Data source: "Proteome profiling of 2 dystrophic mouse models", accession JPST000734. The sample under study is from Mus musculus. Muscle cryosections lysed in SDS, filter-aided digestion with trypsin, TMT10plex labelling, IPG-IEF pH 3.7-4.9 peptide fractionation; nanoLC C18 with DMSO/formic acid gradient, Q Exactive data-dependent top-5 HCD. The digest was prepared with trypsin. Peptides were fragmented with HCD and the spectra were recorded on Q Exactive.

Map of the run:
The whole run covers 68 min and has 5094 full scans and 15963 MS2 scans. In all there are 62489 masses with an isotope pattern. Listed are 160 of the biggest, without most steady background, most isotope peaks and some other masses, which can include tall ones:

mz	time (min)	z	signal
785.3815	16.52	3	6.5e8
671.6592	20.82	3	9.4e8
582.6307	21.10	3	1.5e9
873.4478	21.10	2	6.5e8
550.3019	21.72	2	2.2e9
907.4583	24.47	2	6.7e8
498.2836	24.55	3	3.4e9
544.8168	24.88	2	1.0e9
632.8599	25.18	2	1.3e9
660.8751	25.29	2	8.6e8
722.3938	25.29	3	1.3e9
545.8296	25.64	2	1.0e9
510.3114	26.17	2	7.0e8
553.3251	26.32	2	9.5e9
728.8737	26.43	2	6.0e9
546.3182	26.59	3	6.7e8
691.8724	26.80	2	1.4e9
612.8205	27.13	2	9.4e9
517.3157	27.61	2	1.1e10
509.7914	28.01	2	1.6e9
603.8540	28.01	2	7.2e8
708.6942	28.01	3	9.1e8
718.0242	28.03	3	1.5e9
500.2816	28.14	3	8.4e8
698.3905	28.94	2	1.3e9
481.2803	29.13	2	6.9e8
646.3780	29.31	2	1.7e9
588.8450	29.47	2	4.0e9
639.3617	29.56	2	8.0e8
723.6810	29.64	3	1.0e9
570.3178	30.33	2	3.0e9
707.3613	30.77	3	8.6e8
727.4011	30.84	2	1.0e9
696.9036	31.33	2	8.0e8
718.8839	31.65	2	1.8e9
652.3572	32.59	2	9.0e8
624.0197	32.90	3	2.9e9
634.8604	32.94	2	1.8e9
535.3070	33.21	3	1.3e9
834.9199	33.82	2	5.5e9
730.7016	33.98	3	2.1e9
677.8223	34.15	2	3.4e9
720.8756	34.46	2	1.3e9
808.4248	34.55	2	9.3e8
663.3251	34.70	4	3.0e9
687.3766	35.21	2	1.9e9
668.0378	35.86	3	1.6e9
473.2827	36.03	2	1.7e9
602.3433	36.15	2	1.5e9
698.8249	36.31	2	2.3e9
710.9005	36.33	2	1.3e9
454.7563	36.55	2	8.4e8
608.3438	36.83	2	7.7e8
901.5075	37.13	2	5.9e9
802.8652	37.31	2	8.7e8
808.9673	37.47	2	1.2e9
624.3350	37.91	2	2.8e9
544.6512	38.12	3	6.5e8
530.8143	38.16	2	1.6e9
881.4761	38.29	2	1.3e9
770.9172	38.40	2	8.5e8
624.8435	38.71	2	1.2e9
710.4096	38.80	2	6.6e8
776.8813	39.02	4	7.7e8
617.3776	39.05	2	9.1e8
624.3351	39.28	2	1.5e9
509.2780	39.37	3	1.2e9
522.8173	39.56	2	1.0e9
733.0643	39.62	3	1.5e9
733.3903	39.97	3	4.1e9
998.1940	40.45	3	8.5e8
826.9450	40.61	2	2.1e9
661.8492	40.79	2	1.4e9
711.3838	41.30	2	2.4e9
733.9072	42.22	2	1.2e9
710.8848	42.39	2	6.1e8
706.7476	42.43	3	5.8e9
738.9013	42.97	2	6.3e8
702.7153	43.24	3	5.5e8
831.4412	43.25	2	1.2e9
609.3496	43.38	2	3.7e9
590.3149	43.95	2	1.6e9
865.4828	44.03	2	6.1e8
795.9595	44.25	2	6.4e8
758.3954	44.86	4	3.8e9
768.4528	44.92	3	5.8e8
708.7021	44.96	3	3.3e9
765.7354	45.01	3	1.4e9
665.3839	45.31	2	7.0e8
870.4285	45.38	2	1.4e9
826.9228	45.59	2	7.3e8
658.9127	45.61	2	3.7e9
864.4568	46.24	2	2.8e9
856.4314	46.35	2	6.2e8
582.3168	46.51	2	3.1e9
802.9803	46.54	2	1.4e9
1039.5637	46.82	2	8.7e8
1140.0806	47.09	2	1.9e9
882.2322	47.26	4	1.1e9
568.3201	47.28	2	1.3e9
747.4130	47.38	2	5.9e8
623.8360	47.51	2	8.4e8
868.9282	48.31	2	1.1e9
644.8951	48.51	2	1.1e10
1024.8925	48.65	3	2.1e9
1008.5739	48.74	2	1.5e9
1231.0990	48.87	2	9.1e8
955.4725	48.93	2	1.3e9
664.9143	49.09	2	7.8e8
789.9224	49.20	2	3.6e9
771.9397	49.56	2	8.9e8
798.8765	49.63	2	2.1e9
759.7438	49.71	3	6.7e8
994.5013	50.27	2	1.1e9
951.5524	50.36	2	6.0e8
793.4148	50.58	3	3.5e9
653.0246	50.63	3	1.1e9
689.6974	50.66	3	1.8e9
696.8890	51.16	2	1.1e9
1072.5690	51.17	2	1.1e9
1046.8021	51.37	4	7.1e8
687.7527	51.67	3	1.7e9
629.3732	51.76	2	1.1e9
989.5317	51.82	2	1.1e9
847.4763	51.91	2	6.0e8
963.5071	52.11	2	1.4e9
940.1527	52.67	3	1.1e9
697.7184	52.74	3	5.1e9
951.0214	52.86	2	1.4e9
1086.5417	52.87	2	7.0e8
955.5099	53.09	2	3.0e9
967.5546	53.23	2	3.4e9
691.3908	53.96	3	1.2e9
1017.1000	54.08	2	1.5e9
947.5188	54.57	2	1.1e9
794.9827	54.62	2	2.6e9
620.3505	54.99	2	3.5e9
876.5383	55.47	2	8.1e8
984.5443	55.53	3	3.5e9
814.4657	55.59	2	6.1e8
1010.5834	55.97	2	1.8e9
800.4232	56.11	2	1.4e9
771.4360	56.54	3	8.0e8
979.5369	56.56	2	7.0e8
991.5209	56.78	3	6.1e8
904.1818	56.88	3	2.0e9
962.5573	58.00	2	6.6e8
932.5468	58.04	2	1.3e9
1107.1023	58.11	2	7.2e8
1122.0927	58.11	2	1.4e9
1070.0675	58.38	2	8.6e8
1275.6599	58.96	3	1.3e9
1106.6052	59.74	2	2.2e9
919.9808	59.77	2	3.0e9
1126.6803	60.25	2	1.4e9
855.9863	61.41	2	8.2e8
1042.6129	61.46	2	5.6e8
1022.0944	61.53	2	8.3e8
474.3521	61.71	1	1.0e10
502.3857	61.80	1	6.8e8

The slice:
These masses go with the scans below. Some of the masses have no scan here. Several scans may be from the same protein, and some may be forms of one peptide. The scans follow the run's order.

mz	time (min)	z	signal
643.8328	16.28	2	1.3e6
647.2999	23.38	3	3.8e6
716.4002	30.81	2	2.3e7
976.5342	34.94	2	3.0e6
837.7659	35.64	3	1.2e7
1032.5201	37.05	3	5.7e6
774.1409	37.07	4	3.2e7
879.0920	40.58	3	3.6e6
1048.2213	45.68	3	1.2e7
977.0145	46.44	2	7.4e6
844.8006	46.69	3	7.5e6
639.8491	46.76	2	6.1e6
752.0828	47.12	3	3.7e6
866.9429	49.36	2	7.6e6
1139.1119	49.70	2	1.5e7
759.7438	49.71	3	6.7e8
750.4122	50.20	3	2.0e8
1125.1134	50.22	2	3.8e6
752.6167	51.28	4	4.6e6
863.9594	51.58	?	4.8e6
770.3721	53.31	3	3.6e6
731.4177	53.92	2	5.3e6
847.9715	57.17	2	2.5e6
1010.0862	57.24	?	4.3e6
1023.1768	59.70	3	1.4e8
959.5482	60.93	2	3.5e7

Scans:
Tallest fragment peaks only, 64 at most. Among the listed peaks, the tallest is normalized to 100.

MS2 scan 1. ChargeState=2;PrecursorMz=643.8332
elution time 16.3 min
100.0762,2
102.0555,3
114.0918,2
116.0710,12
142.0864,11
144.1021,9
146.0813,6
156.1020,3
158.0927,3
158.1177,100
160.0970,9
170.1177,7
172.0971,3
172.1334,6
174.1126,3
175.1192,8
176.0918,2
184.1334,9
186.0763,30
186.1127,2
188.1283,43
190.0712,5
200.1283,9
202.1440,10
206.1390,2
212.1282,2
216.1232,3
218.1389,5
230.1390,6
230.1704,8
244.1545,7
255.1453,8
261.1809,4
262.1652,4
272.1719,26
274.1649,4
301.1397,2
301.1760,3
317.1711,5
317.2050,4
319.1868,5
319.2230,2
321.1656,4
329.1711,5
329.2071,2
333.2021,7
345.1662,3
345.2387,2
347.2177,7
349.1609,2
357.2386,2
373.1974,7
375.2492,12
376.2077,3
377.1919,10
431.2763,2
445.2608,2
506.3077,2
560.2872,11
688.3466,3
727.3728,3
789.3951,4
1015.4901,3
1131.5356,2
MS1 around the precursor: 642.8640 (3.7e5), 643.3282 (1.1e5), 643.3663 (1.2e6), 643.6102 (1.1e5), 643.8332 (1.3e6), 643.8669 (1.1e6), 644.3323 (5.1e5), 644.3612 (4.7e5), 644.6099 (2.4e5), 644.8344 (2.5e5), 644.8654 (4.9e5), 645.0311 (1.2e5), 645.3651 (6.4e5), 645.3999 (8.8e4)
Interpreted peaks:
102.0555: imm(E)
158.0927: y1-NH3+
175.1192: y1+
230.1704: whole tag
255.1453: y2-NH3+
272.1719: y2+
317.2050: b1+
445.2608: b2+
560.2872: b3+
688.3466: b4+
727.3728: y6+
789.3951: b5+
1015.4901: b7+
Rank 1: (tmt)-SQDQTPEPR [99%]

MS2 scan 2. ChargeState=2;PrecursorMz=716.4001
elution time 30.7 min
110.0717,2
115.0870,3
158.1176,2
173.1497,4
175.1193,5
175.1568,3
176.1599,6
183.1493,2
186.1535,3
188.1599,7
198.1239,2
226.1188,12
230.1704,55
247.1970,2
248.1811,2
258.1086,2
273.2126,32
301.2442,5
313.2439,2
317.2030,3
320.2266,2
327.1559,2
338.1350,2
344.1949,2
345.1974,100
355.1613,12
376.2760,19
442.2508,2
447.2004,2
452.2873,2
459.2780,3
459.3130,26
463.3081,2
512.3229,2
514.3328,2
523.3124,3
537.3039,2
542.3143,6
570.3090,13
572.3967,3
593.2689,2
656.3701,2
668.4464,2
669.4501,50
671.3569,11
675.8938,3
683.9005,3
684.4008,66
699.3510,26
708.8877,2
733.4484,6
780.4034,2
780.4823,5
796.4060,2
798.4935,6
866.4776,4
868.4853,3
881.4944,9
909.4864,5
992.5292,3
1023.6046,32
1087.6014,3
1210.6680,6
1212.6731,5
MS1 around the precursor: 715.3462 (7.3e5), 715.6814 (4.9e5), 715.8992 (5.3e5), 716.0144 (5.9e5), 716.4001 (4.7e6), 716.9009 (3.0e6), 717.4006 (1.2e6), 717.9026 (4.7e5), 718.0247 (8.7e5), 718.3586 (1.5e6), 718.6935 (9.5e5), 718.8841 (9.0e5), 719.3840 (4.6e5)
Interpreted peaks:
230.1704: whole tag
317.2030: a1+
345.1974: b1+
355.1613: internal PQE
376.2760: y1+
442.2508: b2+
459.3130: y2-CH4SO+
523.3124: y2+
542.3143: a3+
570.3090: b3+
572.3967: y3-CH4SO+
669.4501: y4-CH4SO+
671.3569: a4+
684.4008: p-CH4SO++
699.3510: b4+
733.4484: y4+
796.4060: b5+
798.4935: y5-CH4SO+
881.4944: a6+
909.4864: b6+
992.5292: b7-CH4SO+
1023.6046: y7-CH4SO+
1087.6014: y7+
Rank 1: (tmt)-DPQEPIM(ox)K(tmt) [99%]

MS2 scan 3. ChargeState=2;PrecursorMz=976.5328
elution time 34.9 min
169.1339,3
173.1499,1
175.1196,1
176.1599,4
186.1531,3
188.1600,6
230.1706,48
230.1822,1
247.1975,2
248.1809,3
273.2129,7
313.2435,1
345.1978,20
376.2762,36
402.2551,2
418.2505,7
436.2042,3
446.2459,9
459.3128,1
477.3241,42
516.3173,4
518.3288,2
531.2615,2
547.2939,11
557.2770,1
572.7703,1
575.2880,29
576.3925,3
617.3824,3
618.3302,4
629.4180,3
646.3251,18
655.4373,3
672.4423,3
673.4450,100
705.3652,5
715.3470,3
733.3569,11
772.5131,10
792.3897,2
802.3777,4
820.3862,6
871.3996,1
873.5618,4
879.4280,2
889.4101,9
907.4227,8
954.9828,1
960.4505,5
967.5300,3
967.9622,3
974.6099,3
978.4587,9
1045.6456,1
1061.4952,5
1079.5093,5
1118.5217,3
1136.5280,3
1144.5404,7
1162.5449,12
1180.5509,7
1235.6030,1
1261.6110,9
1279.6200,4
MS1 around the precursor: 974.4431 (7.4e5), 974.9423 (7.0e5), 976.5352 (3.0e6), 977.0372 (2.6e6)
Interpreted peaks:
230.1706: whole tag
345.1978: b1+
376.2762: y1+
418.2505: a2+
446.2459: b2+
459.3128: y2-H2O+
477.3241: y2+
547.2939: a3+
557.2770: b3-H2O+
575.2880: b3+
576.3925: y3+
618.3302: a4+
646.3251: b4+
655.4373: y4-H2O+
673.4450: y4+
705.3652: a5+
715.3470: b5-H2O+
733.3569: b5+
772.5131: y5+
792.3897: a6+
802.3777: b6-H2O+
820.3862: b6+
873.5618: y6+
879.4280: a7+
889.4101: b7-H2O+
907.4227: b7+
960.4505: b8-H2O+
967.5300: p-H2O++
974.6099: y7+
978.4587: b8+
1045.6456: y8+
1061.4952: b9-H2O+
1079.5093: b9+
1162.5449: b10-H2O+
1180.5509: b10+
1261.6110: b11-H2O+
1279.6200: b11+
Rank 1: (tmt)-DTEASSSATTVPVTK(tmt) [99%]

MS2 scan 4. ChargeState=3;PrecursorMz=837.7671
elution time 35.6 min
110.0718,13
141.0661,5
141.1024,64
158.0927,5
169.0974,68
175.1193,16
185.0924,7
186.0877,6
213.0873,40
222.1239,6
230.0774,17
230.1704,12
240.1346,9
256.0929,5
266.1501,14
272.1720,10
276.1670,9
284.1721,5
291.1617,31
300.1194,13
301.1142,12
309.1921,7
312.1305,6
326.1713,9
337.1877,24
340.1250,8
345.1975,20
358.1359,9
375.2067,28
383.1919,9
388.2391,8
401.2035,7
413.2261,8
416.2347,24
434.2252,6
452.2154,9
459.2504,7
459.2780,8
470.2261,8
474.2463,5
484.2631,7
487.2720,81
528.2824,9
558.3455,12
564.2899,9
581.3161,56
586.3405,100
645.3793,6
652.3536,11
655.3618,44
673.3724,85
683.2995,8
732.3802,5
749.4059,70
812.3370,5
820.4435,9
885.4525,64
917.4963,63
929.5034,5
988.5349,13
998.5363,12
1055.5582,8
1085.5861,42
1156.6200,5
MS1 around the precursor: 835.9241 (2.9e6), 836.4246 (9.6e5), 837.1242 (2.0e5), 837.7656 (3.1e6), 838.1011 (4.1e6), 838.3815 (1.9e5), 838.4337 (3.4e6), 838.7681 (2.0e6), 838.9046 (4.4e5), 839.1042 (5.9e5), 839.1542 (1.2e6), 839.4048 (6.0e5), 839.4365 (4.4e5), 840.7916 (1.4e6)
Interpreted peaks:
110.0718: imm(H)
141.1024: internal AP-CO
158.0927: y1-NH3+
169.0974: internal AP
175.1193: y1+
185.0924: internal SP
186.0877: internal GAG
213.0873: internal PD
230.0774: internal GGD
230.1704: whole tag
240.1346: internal APA
266.1501: internal PAP
276.1670: y2+
291.1617: y5++
300.1194: internal SPD
301.1142: internal AGGD
326.1713: internal PDL
337.1877: internal APAP
345.1975: b1+
375.2067: y7++
383.1919: internal PDLG
388.2391: a2+
413.2261: y3+
416.2347: b2+
459.2504: y9++
459.2780: a3+
474.2463: internal PAPAH
484.2631: y4+
487.2720: b3+
558.3455: a4+
564.2899: y5-NH3+
581.3161: y5+
586.3405: b4+
645.3793: a5+
652.3536: y6+
655.3618: b5-H2O+
673.3724: b5+
732.3802: y7-NH3+
749.4059: y7+
820.4435: y8+
885.4525: b7+
917.4963: y9+
988.5349: y10+
998.5363: b8+
1055.5582: b9+
1085.5861: y11+
1156.6200: y12+
Rank 1: (tmt)-DAAVSPDLGAGGDAPAPAPAPAHTR [99%]

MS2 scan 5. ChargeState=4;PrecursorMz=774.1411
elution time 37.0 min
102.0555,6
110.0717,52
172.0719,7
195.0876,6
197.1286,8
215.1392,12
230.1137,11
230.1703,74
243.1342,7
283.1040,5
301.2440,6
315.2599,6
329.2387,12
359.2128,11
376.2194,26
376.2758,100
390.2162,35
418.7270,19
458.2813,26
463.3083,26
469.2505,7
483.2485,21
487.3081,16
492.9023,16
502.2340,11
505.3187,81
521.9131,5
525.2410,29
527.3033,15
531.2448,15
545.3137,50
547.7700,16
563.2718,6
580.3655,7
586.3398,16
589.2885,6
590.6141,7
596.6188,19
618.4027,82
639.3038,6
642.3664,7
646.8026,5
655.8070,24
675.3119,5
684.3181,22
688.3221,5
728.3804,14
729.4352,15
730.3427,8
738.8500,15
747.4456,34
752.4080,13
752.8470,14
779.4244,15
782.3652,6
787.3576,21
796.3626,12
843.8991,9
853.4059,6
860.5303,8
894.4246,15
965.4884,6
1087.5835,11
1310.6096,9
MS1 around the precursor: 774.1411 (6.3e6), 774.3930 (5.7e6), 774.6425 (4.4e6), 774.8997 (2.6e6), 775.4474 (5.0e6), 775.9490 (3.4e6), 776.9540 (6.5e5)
Interpreted peaks:
102.0555: imm(E)
110.0717: imm(H)
172.0719: internal GN
195.0876: internal HG
197.1286: internal LT-H2O
215.1392: internal LT
230.1137: internal TQ
230.1703: whole tag
243.1342: internal LE
301.2440: a1+
329.2387: b1+
376.2758: y1+
390.2162: b5++
418.7270: b6++
458.2813: b2+
483.2485: b7++
487.3081: y2-H2O+
502.2340: b12+++
505.3187: y2+
527.3033: b3-H2O+
531.2448: b13+++
545.3137: b3+
547.7700: b8++
589.2885: b9-H2O++
618.4027: y3+
642.3664: b4+
646.8026: b10-H2O++
655.8070: b10++
675.3119: b11-H2O++
684.3181: b11++
688.3221: b17+++
729.4352: y4-H2O+
747.4456: y4+
752.8470: b12++
779.4244: b5+
787.3576: b13-H2O++
796.3626: b13++
843.8991: b14-H2O++
860.5303: y5+
894.4246: b15-H2O++
965.4884: b7+
1310.6096: b10+
Rank 1: (tmt)-VESPHGEETDGHSLTQEGNLELEK(tmt) [99%]

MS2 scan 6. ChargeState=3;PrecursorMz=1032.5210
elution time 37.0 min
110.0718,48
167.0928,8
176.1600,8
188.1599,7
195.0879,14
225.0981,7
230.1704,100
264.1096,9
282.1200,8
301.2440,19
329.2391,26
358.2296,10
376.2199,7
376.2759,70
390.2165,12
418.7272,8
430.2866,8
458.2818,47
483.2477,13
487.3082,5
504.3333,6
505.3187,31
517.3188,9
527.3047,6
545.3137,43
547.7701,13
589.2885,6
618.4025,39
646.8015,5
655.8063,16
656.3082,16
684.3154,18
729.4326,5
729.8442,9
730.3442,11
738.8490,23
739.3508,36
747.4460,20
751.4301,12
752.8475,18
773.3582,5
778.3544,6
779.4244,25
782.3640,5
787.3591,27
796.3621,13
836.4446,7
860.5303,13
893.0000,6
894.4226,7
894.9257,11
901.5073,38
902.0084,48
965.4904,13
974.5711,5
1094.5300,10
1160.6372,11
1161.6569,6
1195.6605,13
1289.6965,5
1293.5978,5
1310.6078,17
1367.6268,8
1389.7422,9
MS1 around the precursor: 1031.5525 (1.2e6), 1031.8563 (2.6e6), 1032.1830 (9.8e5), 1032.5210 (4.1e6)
Interpreted peaks:
110.0718: imm(H)
167.0928: internal HG-CO
195.0879: internal HG
225.0981: internal HS
230.1704: whole tag
264.1096: internal GHS-H2O
282.1200: internal GHS
301.2440: a1+
329.2391: b1+
376.2759: y1+
390.2165: b5++
418.7272: b6++
430.2866: a2+
458.2818: b2+
483.2477: b7++
487.3082: y2-H2O+
505.3187: y2+
517.3188: a3+
527.3047: b3-H2O+
545.3137: b3+
547.7701: b8++
589.2885: b9-H2O++
618.4025: y3+
646.8015: b10-H2O++
655.8063: b10++
656.3082: b10++ iso1
684.3154: b11++
729.4326: y4-H2O+
747.4460: y4+
751.4301: a5+
752.8475: b12++
779.4244: b5+
787.3591: b13-H2O++
796.3621: b13++
836.4446: b6+
860.5303: y5+
894.4226: b15-H2O++
894.9257: b15-H2O++ iso1
965.4904: b7+
974.5711: y6+
1094.5300: b8+
1160.6372: y8+
1310.6078: b10+
1367.6268: b11+
1389.7422: y10+
Rank 1: (tmt)-VESPHGEETDGHSLTQEGNLELEK(tmt) with an M+2 precursor [99%]

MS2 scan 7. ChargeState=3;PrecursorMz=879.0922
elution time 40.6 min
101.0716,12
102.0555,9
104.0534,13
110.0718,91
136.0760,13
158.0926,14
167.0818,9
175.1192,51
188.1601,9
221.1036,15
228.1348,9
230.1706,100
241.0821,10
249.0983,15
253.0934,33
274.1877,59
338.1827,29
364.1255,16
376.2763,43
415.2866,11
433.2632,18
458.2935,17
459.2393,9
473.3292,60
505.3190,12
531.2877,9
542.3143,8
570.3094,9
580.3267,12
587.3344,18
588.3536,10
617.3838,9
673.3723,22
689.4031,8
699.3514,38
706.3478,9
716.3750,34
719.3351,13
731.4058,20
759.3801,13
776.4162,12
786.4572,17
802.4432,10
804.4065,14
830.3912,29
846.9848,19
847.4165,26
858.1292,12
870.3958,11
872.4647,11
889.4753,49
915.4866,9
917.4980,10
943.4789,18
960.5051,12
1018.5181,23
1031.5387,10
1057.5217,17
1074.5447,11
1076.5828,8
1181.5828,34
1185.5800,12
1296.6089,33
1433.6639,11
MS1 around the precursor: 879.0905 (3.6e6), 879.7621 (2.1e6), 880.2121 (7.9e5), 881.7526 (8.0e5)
Interpreted peaks:
101.0716: imm(Q)
102.0555: imm(E)
104.0534: imm(M)
110.0718: imm(H)
136.0760: imm(Y)
158.0926: y1-NH3+
175.1192: y1+
228.1348: internal LN
230.1706: whole tag
253.0934: internal HD
274.1877: y2+
531.2877: y4+
719.3351: b9-NH3++
731.4058: y6+
802.4432: y7+
847.4165: b4+
889.4753: y8+
1018.5181: y9+
1074.5447: b6+
1181.5828: y10+
1296.6089: y11+
1433.6639: y12+
Rank 1: (tmt)-K(succ)EEMLNQHDYESASLQEVR [90%]

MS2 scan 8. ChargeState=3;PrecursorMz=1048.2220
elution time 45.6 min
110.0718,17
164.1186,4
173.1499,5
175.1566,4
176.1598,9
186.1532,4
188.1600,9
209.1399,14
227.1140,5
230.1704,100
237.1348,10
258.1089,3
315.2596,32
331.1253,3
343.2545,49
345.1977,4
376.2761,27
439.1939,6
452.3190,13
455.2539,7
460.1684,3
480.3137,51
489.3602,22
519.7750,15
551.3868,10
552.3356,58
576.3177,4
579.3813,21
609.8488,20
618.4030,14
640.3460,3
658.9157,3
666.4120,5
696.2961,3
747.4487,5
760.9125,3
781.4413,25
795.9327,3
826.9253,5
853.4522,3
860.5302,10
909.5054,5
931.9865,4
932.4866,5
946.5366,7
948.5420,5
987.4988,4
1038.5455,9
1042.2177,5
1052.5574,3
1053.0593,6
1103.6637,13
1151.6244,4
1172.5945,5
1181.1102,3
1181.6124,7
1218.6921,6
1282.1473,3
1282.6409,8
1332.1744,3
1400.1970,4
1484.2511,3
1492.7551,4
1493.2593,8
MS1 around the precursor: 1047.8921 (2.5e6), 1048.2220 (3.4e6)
Interpreted peaks: nothing assigned
Rank 1: no reliable match

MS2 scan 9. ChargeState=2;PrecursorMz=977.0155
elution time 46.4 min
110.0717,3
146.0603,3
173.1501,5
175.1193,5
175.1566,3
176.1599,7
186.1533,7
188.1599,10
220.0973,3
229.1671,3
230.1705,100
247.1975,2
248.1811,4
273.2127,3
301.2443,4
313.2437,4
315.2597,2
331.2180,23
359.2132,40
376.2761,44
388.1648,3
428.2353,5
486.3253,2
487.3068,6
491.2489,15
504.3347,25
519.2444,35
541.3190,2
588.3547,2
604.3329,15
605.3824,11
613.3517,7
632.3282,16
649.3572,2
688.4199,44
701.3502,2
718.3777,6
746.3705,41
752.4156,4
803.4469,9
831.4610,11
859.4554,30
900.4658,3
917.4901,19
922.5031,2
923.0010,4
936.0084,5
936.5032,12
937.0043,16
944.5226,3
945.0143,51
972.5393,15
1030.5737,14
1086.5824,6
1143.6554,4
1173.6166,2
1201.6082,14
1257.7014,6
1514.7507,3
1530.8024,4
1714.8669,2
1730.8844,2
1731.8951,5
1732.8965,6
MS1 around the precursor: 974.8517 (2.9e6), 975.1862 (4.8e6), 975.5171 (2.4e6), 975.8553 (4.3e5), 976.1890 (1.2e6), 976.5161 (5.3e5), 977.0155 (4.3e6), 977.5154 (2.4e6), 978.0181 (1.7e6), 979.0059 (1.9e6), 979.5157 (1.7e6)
Interpreted peaks:
230.1705: whole tag
331.2180: a1+
359.2132: b1+
376.2761: y1+
388.1648: internal C(cam)LN
486.3253: y2-H2O+
487.3068: y2-NH3+
491.2489: y6++
504.3347: y2+
519.2444: b2+
588.3547: y3-NH3+
604.3329: y8++
605.3824: y3+
632.3282: b3+
688.4199: y4-CH4SO+
718.3777: a4+
746.3705: b4+
752.4156: y4+
803.4469: y5-CH4SO+
831.4610: a5+
859.4554: b5+
917.4901: y6-CH4SO+
945.0143: p-CH4SO++
972.5393: b6+
1030.5737: y7-CH4SO+
1086.5824: b7+
1143.6554: y8-CH4SO+
1173.6166: a8+
1201.6082: b8+
1257.7014: y9-CH4SO+
Rank 1: (tmt)-EC(cam)LNLLNDM(ox)TQK(tmt) [99%]

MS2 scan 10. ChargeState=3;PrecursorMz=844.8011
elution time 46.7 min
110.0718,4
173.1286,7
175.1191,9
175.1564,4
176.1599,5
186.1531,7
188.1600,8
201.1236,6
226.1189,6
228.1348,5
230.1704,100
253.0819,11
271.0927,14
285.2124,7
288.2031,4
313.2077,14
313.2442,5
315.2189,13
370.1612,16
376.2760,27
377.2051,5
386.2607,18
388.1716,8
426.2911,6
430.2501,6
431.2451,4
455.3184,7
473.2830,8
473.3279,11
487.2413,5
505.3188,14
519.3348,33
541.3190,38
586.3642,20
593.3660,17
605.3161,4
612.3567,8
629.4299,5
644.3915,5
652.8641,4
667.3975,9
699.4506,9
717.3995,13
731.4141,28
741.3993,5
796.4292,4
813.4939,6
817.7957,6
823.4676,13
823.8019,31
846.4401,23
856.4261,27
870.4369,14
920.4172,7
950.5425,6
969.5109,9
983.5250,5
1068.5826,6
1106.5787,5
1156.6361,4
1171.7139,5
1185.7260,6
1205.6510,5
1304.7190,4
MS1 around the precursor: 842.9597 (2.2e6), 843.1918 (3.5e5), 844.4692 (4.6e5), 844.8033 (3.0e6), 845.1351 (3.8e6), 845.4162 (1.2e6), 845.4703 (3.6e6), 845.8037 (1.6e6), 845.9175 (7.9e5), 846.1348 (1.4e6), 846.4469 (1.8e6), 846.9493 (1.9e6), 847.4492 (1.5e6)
Interpreted peaks:
230.1704: whole tag
376.2760: y1+
377.2051: b1+
426.2911: b2-CH4SO+
519.3348: y2+
541.3190: b3-CH4SO+
593.3660: y6++
605.3161: b3+
612.3567: b4-CH4SO+
731.4141: y4+
741.3993: b5-CH4SO+
823.4676: p-CH4SO+++
823.8019: p-CH4SO+++ iso1
856.4261: b6-CH4SO+
920.4172: b6+
969.5109: b7-CH4SO+
1068.5826: b8-CH4SO+
1185.7260: y6+
Rank 1: (tmt)-M(ox)LDAEDIVNTPK(tmt)PDE(me)K(tmt) [30%]; else (tmt)-M(ox)LDAEDIVNTPK(tmt)PD(me)EK(tmt) [5%]
Too few site-determining ions to place the modification firmly.

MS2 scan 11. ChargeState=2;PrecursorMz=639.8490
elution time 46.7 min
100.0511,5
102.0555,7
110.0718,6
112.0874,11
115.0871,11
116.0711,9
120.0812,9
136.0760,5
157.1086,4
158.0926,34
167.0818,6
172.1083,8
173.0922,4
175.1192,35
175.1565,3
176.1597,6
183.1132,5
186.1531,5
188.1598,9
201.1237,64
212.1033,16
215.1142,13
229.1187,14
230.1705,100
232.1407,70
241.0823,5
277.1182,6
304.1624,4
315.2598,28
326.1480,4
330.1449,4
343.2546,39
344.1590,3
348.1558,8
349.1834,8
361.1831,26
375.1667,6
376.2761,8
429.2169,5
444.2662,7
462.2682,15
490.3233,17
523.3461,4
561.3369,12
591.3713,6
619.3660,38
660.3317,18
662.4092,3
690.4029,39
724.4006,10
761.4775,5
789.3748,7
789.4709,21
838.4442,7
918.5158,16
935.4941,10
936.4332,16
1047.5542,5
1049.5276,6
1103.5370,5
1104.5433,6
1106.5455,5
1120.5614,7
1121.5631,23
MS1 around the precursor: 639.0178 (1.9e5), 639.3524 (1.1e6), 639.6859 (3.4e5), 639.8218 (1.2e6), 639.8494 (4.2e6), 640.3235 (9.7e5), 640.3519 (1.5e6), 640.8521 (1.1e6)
Interpreted peaks:
102.0555: imm(E)
112.0874: imm(R-NH3)
120.0812: imm(F)
157.1086: y1-H2O+
158.0926: y1-NH3+
175.1192: y1+
201.1237: internal VE-CO
215.1142: y2-NH3+
229.1187: internal VE
230.1705: whole tag
232.1407: y2+
277.1182: internal FE
315.2598: a1+
330.1449: internal FEA-H2O
343.2546: b1+
344.1590: y3-NH3+
348.1558: internal FEA
361.1831: y3+
490.3233: b2+
591.3713: a3+
619.3660: b3+
660.3317: y6+
662.4092: a4+
690.4029: b4+
761.4775: a5+
789.3748: y7+
789.4709: b5+
918.5158: b6+
1047.5542: b7+
Rank 1: (tmt)-LFEAVEEGR [99%]

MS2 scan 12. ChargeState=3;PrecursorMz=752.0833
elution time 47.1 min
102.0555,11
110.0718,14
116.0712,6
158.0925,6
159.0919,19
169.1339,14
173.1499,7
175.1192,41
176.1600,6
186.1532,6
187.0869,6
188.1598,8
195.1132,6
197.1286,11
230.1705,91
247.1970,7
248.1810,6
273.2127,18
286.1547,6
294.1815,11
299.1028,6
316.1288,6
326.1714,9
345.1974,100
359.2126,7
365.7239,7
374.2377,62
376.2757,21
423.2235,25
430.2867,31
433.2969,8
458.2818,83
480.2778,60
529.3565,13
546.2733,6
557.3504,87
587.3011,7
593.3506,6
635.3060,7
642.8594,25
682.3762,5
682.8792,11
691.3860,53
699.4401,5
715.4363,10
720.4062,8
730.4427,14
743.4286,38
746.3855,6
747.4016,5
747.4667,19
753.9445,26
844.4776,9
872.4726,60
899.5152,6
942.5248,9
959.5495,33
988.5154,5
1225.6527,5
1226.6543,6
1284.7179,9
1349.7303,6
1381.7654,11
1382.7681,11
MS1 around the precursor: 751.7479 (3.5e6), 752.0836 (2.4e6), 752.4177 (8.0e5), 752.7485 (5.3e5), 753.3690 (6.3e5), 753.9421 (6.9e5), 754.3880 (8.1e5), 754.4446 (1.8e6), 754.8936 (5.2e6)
Interpreted peaks:
102.0555: imm(E)
158.0925: y1-NH3+
159.0919: imm(W)
169.1339: internal PV-CO
175.1192: y1+
195.1132: internal PP
197.1286: internal PV
230.1705: whole tag
286.1547: internal VW
294.1815: internal PPV
316.1288: internal WE
326.1714: internal PVE
345.1974: b1+
365.7239: y4-NH3++
374.2377: y4++
423.2235: internal EPPV
430.2867: a2+
458.2818: b2+
480.2778: y6++
529.3565: a3+
557.3504: b3+
635.3060: internal PPVEPD
642.8594: y9++
682.3762: y10-H2O++
682.8792: y10-NH3++
691.3860: y10++
715.4363: a4+
730.4427: y4-NH3+
743.4286: b4+
747.4016: y11-NH3++
747.4667: y4+
844.4776: y5-H2O+
872.4726: b5+
942.5248: y6-NH3+
959.5495: y6+
1284.7179: y9+
1381.7654: y10+
1382.7681: y10+ iso1
Rank 1: (tmt)-DIVWEPPVEPDNTK(tmt)R with an M+1 precursor [99%]

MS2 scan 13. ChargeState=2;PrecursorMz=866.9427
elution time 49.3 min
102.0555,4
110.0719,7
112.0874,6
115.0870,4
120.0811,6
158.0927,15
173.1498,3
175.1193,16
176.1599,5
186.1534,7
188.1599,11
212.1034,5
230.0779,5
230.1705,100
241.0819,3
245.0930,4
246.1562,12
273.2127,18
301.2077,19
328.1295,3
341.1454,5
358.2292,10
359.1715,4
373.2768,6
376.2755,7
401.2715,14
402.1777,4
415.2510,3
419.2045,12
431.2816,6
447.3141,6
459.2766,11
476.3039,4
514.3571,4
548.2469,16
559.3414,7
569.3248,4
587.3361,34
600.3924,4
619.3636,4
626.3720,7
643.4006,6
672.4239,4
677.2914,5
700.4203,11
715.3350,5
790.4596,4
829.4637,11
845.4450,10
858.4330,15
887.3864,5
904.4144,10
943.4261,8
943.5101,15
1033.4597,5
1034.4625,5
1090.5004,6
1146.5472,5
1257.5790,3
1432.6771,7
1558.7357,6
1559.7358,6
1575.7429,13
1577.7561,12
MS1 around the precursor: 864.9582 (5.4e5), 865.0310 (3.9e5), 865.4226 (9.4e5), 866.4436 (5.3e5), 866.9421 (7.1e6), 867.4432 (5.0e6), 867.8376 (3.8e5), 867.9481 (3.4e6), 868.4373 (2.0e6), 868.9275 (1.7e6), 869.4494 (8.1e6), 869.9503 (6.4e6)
Interpreted peaks:
102.0555: imm(E)
112.0874: imm(R-NH3)
120.0811: imm(F)
158.0927: y1-NH3+
175.1193: y1+
230.1705: whole tag
245.0930: internal D(-h2o)F
273.2127: a1+
301.2077: b1+
358.2292: b2+
402.1777: y3-NH3+
419.2045: y3+
431.2816: a3+
459.2766: b3+
548.2469: y4+
559.3414: a4+
569.3248: b4-H2O+
587.3361: b4+
672.4239: a5+
677.2914: y5+
700.4203: b5+
829.4637: b6+
858.4330: p-NH3++
887.3864: y7-NH3+
904.4144: y7+
943.5101: b7+
1033.4597: y8+
1034.4625: y8+ iso1
1146.5472: y9+
1257.5790: y10-NH3+
1432.6771: y12+
Rank 1: (tmt)-AGTQIENIEED(-h2o)FR [85%]

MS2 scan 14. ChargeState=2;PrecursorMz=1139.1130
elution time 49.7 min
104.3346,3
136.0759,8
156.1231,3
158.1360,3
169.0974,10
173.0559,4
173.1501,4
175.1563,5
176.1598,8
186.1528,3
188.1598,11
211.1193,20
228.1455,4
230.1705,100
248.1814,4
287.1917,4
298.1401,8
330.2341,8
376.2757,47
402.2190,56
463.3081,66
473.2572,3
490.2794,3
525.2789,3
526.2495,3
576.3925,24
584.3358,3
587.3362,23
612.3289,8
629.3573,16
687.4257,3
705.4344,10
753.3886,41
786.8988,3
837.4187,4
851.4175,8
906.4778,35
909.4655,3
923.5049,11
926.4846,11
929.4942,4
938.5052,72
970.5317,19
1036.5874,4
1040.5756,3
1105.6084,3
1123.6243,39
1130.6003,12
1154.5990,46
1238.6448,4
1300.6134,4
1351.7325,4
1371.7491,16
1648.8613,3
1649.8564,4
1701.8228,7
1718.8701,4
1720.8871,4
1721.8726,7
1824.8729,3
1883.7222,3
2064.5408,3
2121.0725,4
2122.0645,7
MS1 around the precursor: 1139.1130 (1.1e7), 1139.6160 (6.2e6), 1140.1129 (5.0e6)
Interpreted peaks:
169.0974: internal PA
228.1455: internal AR
230.1705: whole tag
287.1917: b1+
298.1401: internal PAE
376.2757: y1+
402.2190: b2+
463.3081: y2+
473.2572: b3+
526.2495: internal PAEID
576.3925: y3+
612.3289: b4-NH3+
629.3573: b4+
687.4257: y4-H2O+
705.4344: y4+
786.8988: b12++
851.4175: b13++
906.4778: y5-NH3+
909.4655: b7-NH3+
923.5049: y5+
926.4846: b7+
929.4942: y14-H2O++
938.5052: y14++
1036.5874: y6+
1105.6084: y7-H2O+
1123.6243: y7+
1130.6003: p-NH3++
1154.5990: b9+
1238.6448: y8+
1351.7325: y9+
1648.8613: y12+
1649.8564: y12+ iso1
1701.8228: b13+
Rank 1: (tmt)-GDARPAEIDSLW(diox)EISK(tmt) [90%]

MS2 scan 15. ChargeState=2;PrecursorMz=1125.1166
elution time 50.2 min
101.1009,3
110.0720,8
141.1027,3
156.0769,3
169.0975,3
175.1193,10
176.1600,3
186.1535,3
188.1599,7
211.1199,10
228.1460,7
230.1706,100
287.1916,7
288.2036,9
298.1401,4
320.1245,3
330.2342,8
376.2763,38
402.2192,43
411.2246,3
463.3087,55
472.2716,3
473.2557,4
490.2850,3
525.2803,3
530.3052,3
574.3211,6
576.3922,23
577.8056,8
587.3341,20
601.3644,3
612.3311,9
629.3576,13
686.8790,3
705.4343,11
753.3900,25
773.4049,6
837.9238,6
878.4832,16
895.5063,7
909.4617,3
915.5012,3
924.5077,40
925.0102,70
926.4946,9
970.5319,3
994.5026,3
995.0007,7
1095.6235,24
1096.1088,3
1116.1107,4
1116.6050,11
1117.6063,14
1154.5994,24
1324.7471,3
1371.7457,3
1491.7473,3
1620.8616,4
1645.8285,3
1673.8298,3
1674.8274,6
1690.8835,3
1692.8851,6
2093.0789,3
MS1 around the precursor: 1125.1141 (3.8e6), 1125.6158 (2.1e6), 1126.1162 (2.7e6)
Compared with scan 14, the neutral mass is about 27.99 Da lighter. Recurring here: that scan's b3+, b4+, b7+, b9+, y1+, y2+, y3+ and y4+. Shifted by that mass, divided by the ion's charge: scan 14's b13+ to 1673.8298, y5+ to 895.5063, y7+ to 1095.6235, y12+ to 1620.8616, y14++ to 924.5077.
Interpreted peaks:
141.1027: internal PA-CO
169.0975: internal PA
228.1460: internal AR
230.1706: whole tag
287.1916: b1+
298.1401: internal PAE
320.1245: internal W(kyn)E
376.2763: y1+
402.2192: b2+
411.2246: internal PAEI
463.3087: y2+
473.2557: b3+
576.3922: y3+
577.8056: b9++
601.3644: a4+
612.3311: b4-NH3+
629.3576: b4+
705.4343: y4+
878.4832: y5-NH3+
895.5063: y5+
909.4617: b7-NH3+
915.5012: y14-H2O++
924.5077: y14++
925.0102: y14++ iso1
926.4946: b7+
1095.6235: y7+
1116.1107: p-H2O++
1116.6050: p-NH3++
1154.5994: b9+
1620.8616: y12+
1645.8285: a13+
1673.8298: b13+
1674.8274: b13+ iso1
Rank 1: (tmt)-GDARPAEIDSLW(kyn)EISK(tmt) [90%]

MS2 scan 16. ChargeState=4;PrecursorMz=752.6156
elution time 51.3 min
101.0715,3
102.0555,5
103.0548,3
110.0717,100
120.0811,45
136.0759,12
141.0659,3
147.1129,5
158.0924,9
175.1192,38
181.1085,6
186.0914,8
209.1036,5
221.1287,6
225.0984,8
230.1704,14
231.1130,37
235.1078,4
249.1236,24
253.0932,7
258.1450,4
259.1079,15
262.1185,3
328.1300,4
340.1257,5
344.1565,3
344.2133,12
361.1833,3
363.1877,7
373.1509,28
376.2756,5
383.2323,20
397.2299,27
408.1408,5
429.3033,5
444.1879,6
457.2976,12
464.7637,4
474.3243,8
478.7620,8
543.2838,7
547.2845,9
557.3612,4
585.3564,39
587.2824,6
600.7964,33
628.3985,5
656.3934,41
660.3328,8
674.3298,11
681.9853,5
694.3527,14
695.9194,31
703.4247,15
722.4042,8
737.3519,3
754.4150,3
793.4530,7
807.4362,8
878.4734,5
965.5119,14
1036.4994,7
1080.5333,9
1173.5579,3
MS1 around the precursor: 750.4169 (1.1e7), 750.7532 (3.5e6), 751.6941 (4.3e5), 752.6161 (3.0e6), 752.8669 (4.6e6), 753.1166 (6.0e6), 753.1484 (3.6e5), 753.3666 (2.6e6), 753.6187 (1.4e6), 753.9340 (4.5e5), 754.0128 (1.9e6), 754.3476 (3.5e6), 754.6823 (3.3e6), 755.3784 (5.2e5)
Interpreted peaks:
101.0715: imm(Q)
102.0555: imm(E)
110.0717: imm(H)
120.0811: imm(F)
136.0759: imm(Y)
158.0924: y1-NH3+
175.1192: y1+
181.1085: internal AH-CO
209.1036: internal AH
225.0984: internal SH
230.1704: whole tag
235.1078: internal FS
253.0932: internal HD
258.1450: internal SVA
340.1257: internal DSH
344.1565: y3-NH3+
344.2133: b1+
361.1833: y3+
397.2299: b5++
408.1408: internal YED
429.3033: a2+
457.2976: b2+
478.7620: b6++
543.2838: b7++
547.2845: y5+
557.3612: a3+
585.3564: b3+
600.7964: b8++
628.3985: a4+
656.3934: b4+
674.3298: b9++
694.3527: y6+
793.4530: b5+
807.4362: y7+
878.4734: y8+
965.5119: y9+
1080.5333: y10+
Rank 1: (tmt)-NLQAHYEDFLQDSHDSALFSVADR [99%]

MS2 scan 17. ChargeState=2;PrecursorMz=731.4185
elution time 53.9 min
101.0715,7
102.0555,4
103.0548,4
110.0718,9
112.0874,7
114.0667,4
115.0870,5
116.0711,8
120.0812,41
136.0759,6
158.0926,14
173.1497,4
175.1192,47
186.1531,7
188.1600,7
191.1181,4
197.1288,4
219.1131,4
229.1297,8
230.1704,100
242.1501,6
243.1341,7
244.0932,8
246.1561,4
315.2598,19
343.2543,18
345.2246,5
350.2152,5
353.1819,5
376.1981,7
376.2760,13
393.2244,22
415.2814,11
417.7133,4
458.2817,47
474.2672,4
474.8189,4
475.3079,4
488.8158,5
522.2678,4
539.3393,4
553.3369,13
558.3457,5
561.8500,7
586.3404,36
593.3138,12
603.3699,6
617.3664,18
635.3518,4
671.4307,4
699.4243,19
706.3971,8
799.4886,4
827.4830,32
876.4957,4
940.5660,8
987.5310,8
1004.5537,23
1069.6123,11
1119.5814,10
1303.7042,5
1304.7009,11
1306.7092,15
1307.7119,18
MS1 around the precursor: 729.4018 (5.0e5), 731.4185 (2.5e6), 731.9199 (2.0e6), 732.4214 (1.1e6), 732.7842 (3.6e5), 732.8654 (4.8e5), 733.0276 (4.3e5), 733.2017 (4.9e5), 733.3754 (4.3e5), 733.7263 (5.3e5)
Interpreted peaks:
101.0715: imm(Q)
102.0555: imm(E)
112.0874: imm(R-NH3)
120.0812: imm(F)
158.0926: y1-NH3+
175.1192: y1+
191.1181: internal FA-CO
219.1131: internal FA
229.1297: y2-NH3+
230.1704: whole tag
242.1501: internal QL
243.1341: internal LE
244.0932: internal DQ
246.1561: y2+
315.2598: a1+
343.2543: b1+
376.1981: y3-NH3+
393.2244: y3+
458.2817: b2+
522.2678: y4+
558.3457: a3+
586.3404: b3+
635.3518: y5+
671.4307: a4+
699.4243: b4+
799.4886: a5+
827.4830: b5+
876.4957: y7+
940.5660: b6+
987.5310: y8-NH3+
1004.5537: y8+
1069.6123: b7+
1119.5814: y9+
Rank 1: (tmt)-IDQLQLEFAR [99%]

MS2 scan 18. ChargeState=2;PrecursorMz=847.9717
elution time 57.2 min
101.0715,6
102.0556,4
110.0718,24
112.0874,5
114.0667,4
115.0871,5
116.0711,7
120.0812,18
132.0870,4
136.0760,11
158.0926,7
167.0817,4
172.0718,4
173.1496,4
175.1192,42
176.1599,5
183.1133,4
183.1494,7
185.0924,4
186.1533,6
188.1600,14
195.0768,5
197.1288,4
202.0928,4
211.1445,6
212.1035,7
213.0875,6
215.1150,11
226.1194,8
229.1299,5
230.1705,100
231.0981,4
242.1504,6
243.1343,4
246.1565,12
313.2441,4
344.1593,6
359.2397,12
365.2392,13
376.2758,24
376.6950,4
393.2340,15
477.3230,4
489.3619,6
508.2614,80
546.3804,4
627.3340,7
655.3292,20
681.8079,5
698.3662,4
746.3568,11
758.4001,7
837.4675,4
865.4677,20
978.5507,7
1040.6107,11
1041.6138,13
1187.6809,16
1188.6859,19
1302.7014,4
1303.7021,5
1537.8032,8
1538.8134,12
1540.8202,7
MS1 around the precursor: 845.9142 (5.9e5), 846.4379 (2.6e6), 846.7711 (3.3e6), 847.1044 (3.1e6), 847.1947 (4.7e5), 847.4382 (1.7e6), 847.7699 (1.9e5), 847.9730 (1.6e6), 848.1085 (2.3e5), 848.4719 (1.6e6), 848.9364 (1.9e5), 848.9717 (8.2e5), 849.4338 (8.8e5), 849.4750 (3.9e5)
Interpreted peaks:
101.0715: imm(Q)
102.0556: imm(E)
112.0874: imm(R-NH3)
120.0812: imm(F)
136.0760: imm(Y)
158.0926: y1-NH3+
175.1192: y1+
183.1494: internal PL-CO
211.1445: internal PL
213.0875: internal TE-H2O
229.1299: y2-NH3+
230.1705: whole tag
231.0981: internal TE
242.1504: internal LQ
243.1343: internal EL
246.1565: y2+
359.2397: y3+
365.2392: a1+
393.2340: b1+
508.2614: b2+
627.3340: a3+
655.3292: b3+
837.4675: a5+
865.4677: b5+
978.5507: b6+
1040.6107: y9+
1041.6138: y9+ iso1
1187.6809: y10+
1188.6859: y10+ iso1
1302.7014: y11+
1303.7021: y11+ iso1
Rank 1: (tmt)-YDFPLLQTELAR [99%]

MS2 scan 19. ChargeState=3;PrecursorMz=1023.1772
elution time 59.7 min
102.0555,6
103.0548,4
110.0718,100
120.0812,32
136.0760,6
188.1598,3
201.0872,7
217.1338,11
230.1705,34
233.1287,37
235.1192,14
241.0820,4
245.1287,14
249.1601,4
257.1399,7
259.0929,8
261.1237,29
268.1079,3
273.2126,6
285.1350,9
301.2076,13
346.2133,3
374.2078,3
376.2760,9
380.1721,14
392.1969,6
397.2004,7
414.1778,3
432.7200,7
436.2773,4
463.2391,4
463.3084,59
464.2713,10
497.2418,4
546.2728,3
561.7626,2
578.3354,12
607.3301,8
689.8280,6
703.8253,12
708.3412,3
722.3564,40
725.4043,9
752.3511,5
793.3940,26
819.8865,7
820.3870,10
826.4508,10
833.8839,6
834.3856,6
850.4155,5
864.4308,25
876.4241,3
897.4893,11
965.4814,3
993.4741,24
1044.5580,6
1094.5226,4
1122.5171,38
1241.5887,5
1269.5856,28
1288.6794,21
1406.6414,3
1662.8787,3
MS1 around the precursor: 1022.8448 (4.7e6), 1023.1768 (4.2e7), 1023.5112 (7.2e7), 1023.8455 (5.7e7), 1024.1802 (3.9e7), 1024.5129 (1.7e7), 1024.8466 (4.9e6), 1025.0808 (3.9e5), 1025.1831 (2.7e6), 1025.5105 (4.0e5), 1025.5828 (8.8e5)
Interpreted peaks:
102.0555: imm(E)
110.0718: imm(H)
120.0812: imm(F)
136.0760: imm(Y)
201.0872: internal AE
217.1338: internal PF-CO
230.1705: whole tag
233.1287: internal PY-CO
235.1192: internal HP
241.0820: internal E(me)D-H2O
245.1287: internal PF
257.1399: internal FH-CO
259.0929: internal E(me)D
261.1237: internal PY
273.2126: a1+
285.1350: internal FH
301.2076: b1+
374.2078: internal PYI
376.2760: y1+
392.1969: internal PFF
414.1778: internal EFH
436.2773: a2+
463.3084: y2+
464.2713: b2+
578.3354: y3+
607.3301: b3+
703.8253: b10++
722.3564: b4+
725.4043: y4+
752.3511: b11++
793.3940: b5+
826.4508: y5+
833.8839: b12++
834.3856: b12++ iso1
864.4308: b6+
897.4893: y6+
965.4814: a7+
993.4741: b7+
1044.5580: y7+
1094.5226: a8+
1122.5171: b8+
1241.5887: a9+
1269.5856: b9+
1288.6794: y9+
1406.6414: b10+
Rank 1: (tmt)-AYE(me)DAAEEFHPYIPFFATFDSK(tmt) [90%]

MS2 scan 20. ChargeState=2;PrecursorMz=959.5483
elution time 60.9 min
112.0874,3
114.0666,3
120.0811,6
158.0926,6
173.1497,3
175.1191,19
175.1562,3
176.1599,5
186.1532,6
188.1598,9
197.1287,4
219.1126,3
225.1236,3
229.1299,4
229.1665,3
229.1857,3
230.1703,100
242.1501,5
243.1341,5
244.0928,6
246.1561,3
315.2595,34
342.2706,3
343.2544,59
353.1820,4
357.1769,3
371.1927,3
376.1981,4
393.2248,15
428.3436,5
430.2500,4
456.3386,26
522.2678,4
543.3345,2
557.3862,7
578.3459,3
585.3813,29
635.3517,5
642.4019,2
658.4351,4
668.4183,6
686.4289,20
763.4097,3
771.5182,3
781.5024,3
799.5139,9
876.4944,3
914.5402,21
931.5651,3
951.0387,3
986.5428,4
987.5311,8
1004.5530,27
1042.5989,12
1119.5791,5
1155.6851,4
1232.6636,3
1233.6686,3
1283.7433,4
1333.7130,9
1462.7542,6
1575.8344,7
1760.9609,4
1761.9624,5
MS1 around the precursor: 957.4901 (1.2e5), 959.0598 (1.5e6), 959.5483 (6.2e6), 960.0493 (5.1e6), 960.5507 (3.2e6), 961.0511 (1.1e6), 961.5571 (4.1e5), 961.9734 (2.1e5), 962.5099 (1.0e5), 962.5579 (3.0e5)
Relative to scan 17, this peptide measures about 456.26 Da heavier. The peaks in common include scan 17's y1+, y2+, y3+, y4+, y5+, y7+, y8+ and y9+. Moved by the same mass: that scan's b2+ to 914.5402 (b6+ here), b3+ to 1042.5989 (b7+ here), b4+ to 1155.6851 (b8+ here), b5+ to 1283.7433 (b9+ here).
Interpreted peaks:
112.0874: imm(R-NH3)
120.0811: imm(F)
158.0926: y1-NH3+
175.1191: y1+
219.1126: internal FA
225.1236: internal LE-H2O
229.1299: y2-NH3+
230.1703: whole tag
242.1501: internal QL
243.1341: internal LE
244.0928: internal DQ
246.1561: y2+
315.2595: a1+
343.2544: b1+
353.1820: internal QLE-H2O
357.1769: internal IDQ
371.1927: internal QLE
376.1981: y3-NH3+
393.2248: y3+
428.3436: a2+
456.3386: b2+
522.2678: y4+
557.3862: a3+
585.3813: b3+
635.3517: y5+
658.4351: a4+
668.4183: b4-H2O+
686.4289: b4+
763.4097: y6+
771.5182: a5+
781.5024: b5-H2O+
799.5139: b5+
876.4944: y7+
914.5402: b6+
951.0387: p-NH3++
986.5428: y8-H2O+
987.5311: y8-NH3+
1004.5530: y8+
1042.5989: b7+
1119.5791: y9+
1155.6851: b8+
1232.6636: y10+
1233.6686: y10+ iso1
1283.7433: b9+
1333.7130: y11+
1462.7542: y12+
1575.8344: y13+
Rank 1: (tmt)-LLETIDQLQLEFAR [99%]

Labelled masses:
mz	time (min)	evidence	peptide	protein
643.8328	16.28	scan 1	(tmt)-SQDQTPEPR	Cmya5
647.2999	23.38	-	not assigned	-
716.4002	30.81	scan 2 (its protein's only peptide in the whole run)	(tmt)-DPQEPIM(ox)K(tmt)	Aldh4a1 (rests on one peptide)
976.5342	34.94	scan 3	(tmt)-DTEASSSATTVPVTK(tmt)	Cmya5
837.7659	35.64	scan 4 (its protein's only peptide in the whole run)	(tmt)-DAAVSPDLGAGGDAPAPAPAPAHTR	Dgat1 (rests on one peptide)
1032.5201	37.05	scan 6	(tmt)-VESPHGEETDGHSLTQEGNLELEK(tmt) with an M+2 precursor	Cmya5
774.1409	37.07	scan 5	(tmt)-VESPHGEETDGHSLTQEGNLELEK(tmt)	Cmya5
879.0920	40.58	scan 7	(tmt)-K(succ)EEMLNQHDYESASLQEVR	Actn3
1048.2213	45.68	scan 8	not assigned	-
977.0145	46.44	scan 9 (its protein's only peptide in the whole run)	(tmt)-EC(cam)LNLLNDM(ox)TQK(tmt)	Ndc1 (rests on one peptide)
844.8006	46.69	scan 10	(tmt)-M(ox)LDAEDIVNTPK(tmt)PDE(me)K(tmt) (only a guess)	Actn3, if the peptide is right
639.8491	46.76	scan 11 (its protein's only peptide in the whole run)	(tmt)-LFEAVEEGR	Prpf3 (rests on one peptide)
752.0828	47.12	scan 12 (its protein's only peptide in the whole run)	(tmt)-DIVWEPPVEPDNTK(tmt)R with an M+1 precursor	Itih4 (rests on one peptide)
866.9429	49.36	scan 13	(tmt)-AGTQIENIEED(-h2o)FR	Actn3 (or a close relative)
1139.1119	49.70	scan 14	(tmt)-GDARPAEIDSLW(diox)EISK(tmt)	Ndufv1
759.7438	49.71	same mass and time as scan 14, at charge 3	(tmt)-GDARPAEIDSLW(diox)EISK(tmt)	Ndufv1
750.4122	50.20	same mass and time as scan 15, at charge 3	(tmt)-GDARPAEIDSLW(kyn)EISK(tmt)	Ndufv1
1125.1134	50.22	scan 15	(tmt)-GDARPAEIDSLW(kyn)EISK(tmt)	Ndufv1
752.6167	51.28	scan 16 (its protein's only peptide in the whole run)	(tmt)-NLQAHYEDFLQDSHDSALFSVADR	Macf1 (rests on one peptide)
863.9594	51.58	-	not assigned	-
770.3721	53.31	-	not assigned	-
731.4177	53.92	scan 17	(tmt)-IDQLQLEFAR	Actn3
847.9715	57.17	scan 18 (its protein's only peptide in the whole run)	(tmt)-YDFPLLQTELAR	Trex1 (rests on one peptide)
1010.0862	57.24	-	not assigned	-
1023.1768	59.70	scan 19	(tmt)-AYE(me)DAAEEFHPYIPFFATFDSK(tmt)	Casq1
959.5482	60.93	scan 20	(tmt)-LLETIDQLQLEFAR	Actn3

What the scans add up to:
- Scans 1, 3, 5 and 6: 3 peptides of Cardiomyopathy-associated protein 5 (Cmya5, E9QLJ0). These scans cover residues 1333-1341, 1456-1470 and 2346-2369 of its 3676 residues.
- Scans 7, 13, 17 and 20: 4 peptides of Alpha-actinin-3 (Actn3, O88990). These scans cover residues 61-73, 426-444 and 516-529 of its 900 residues. 1 of the peptides could also come from a close relative. Scan 10 may belong here too.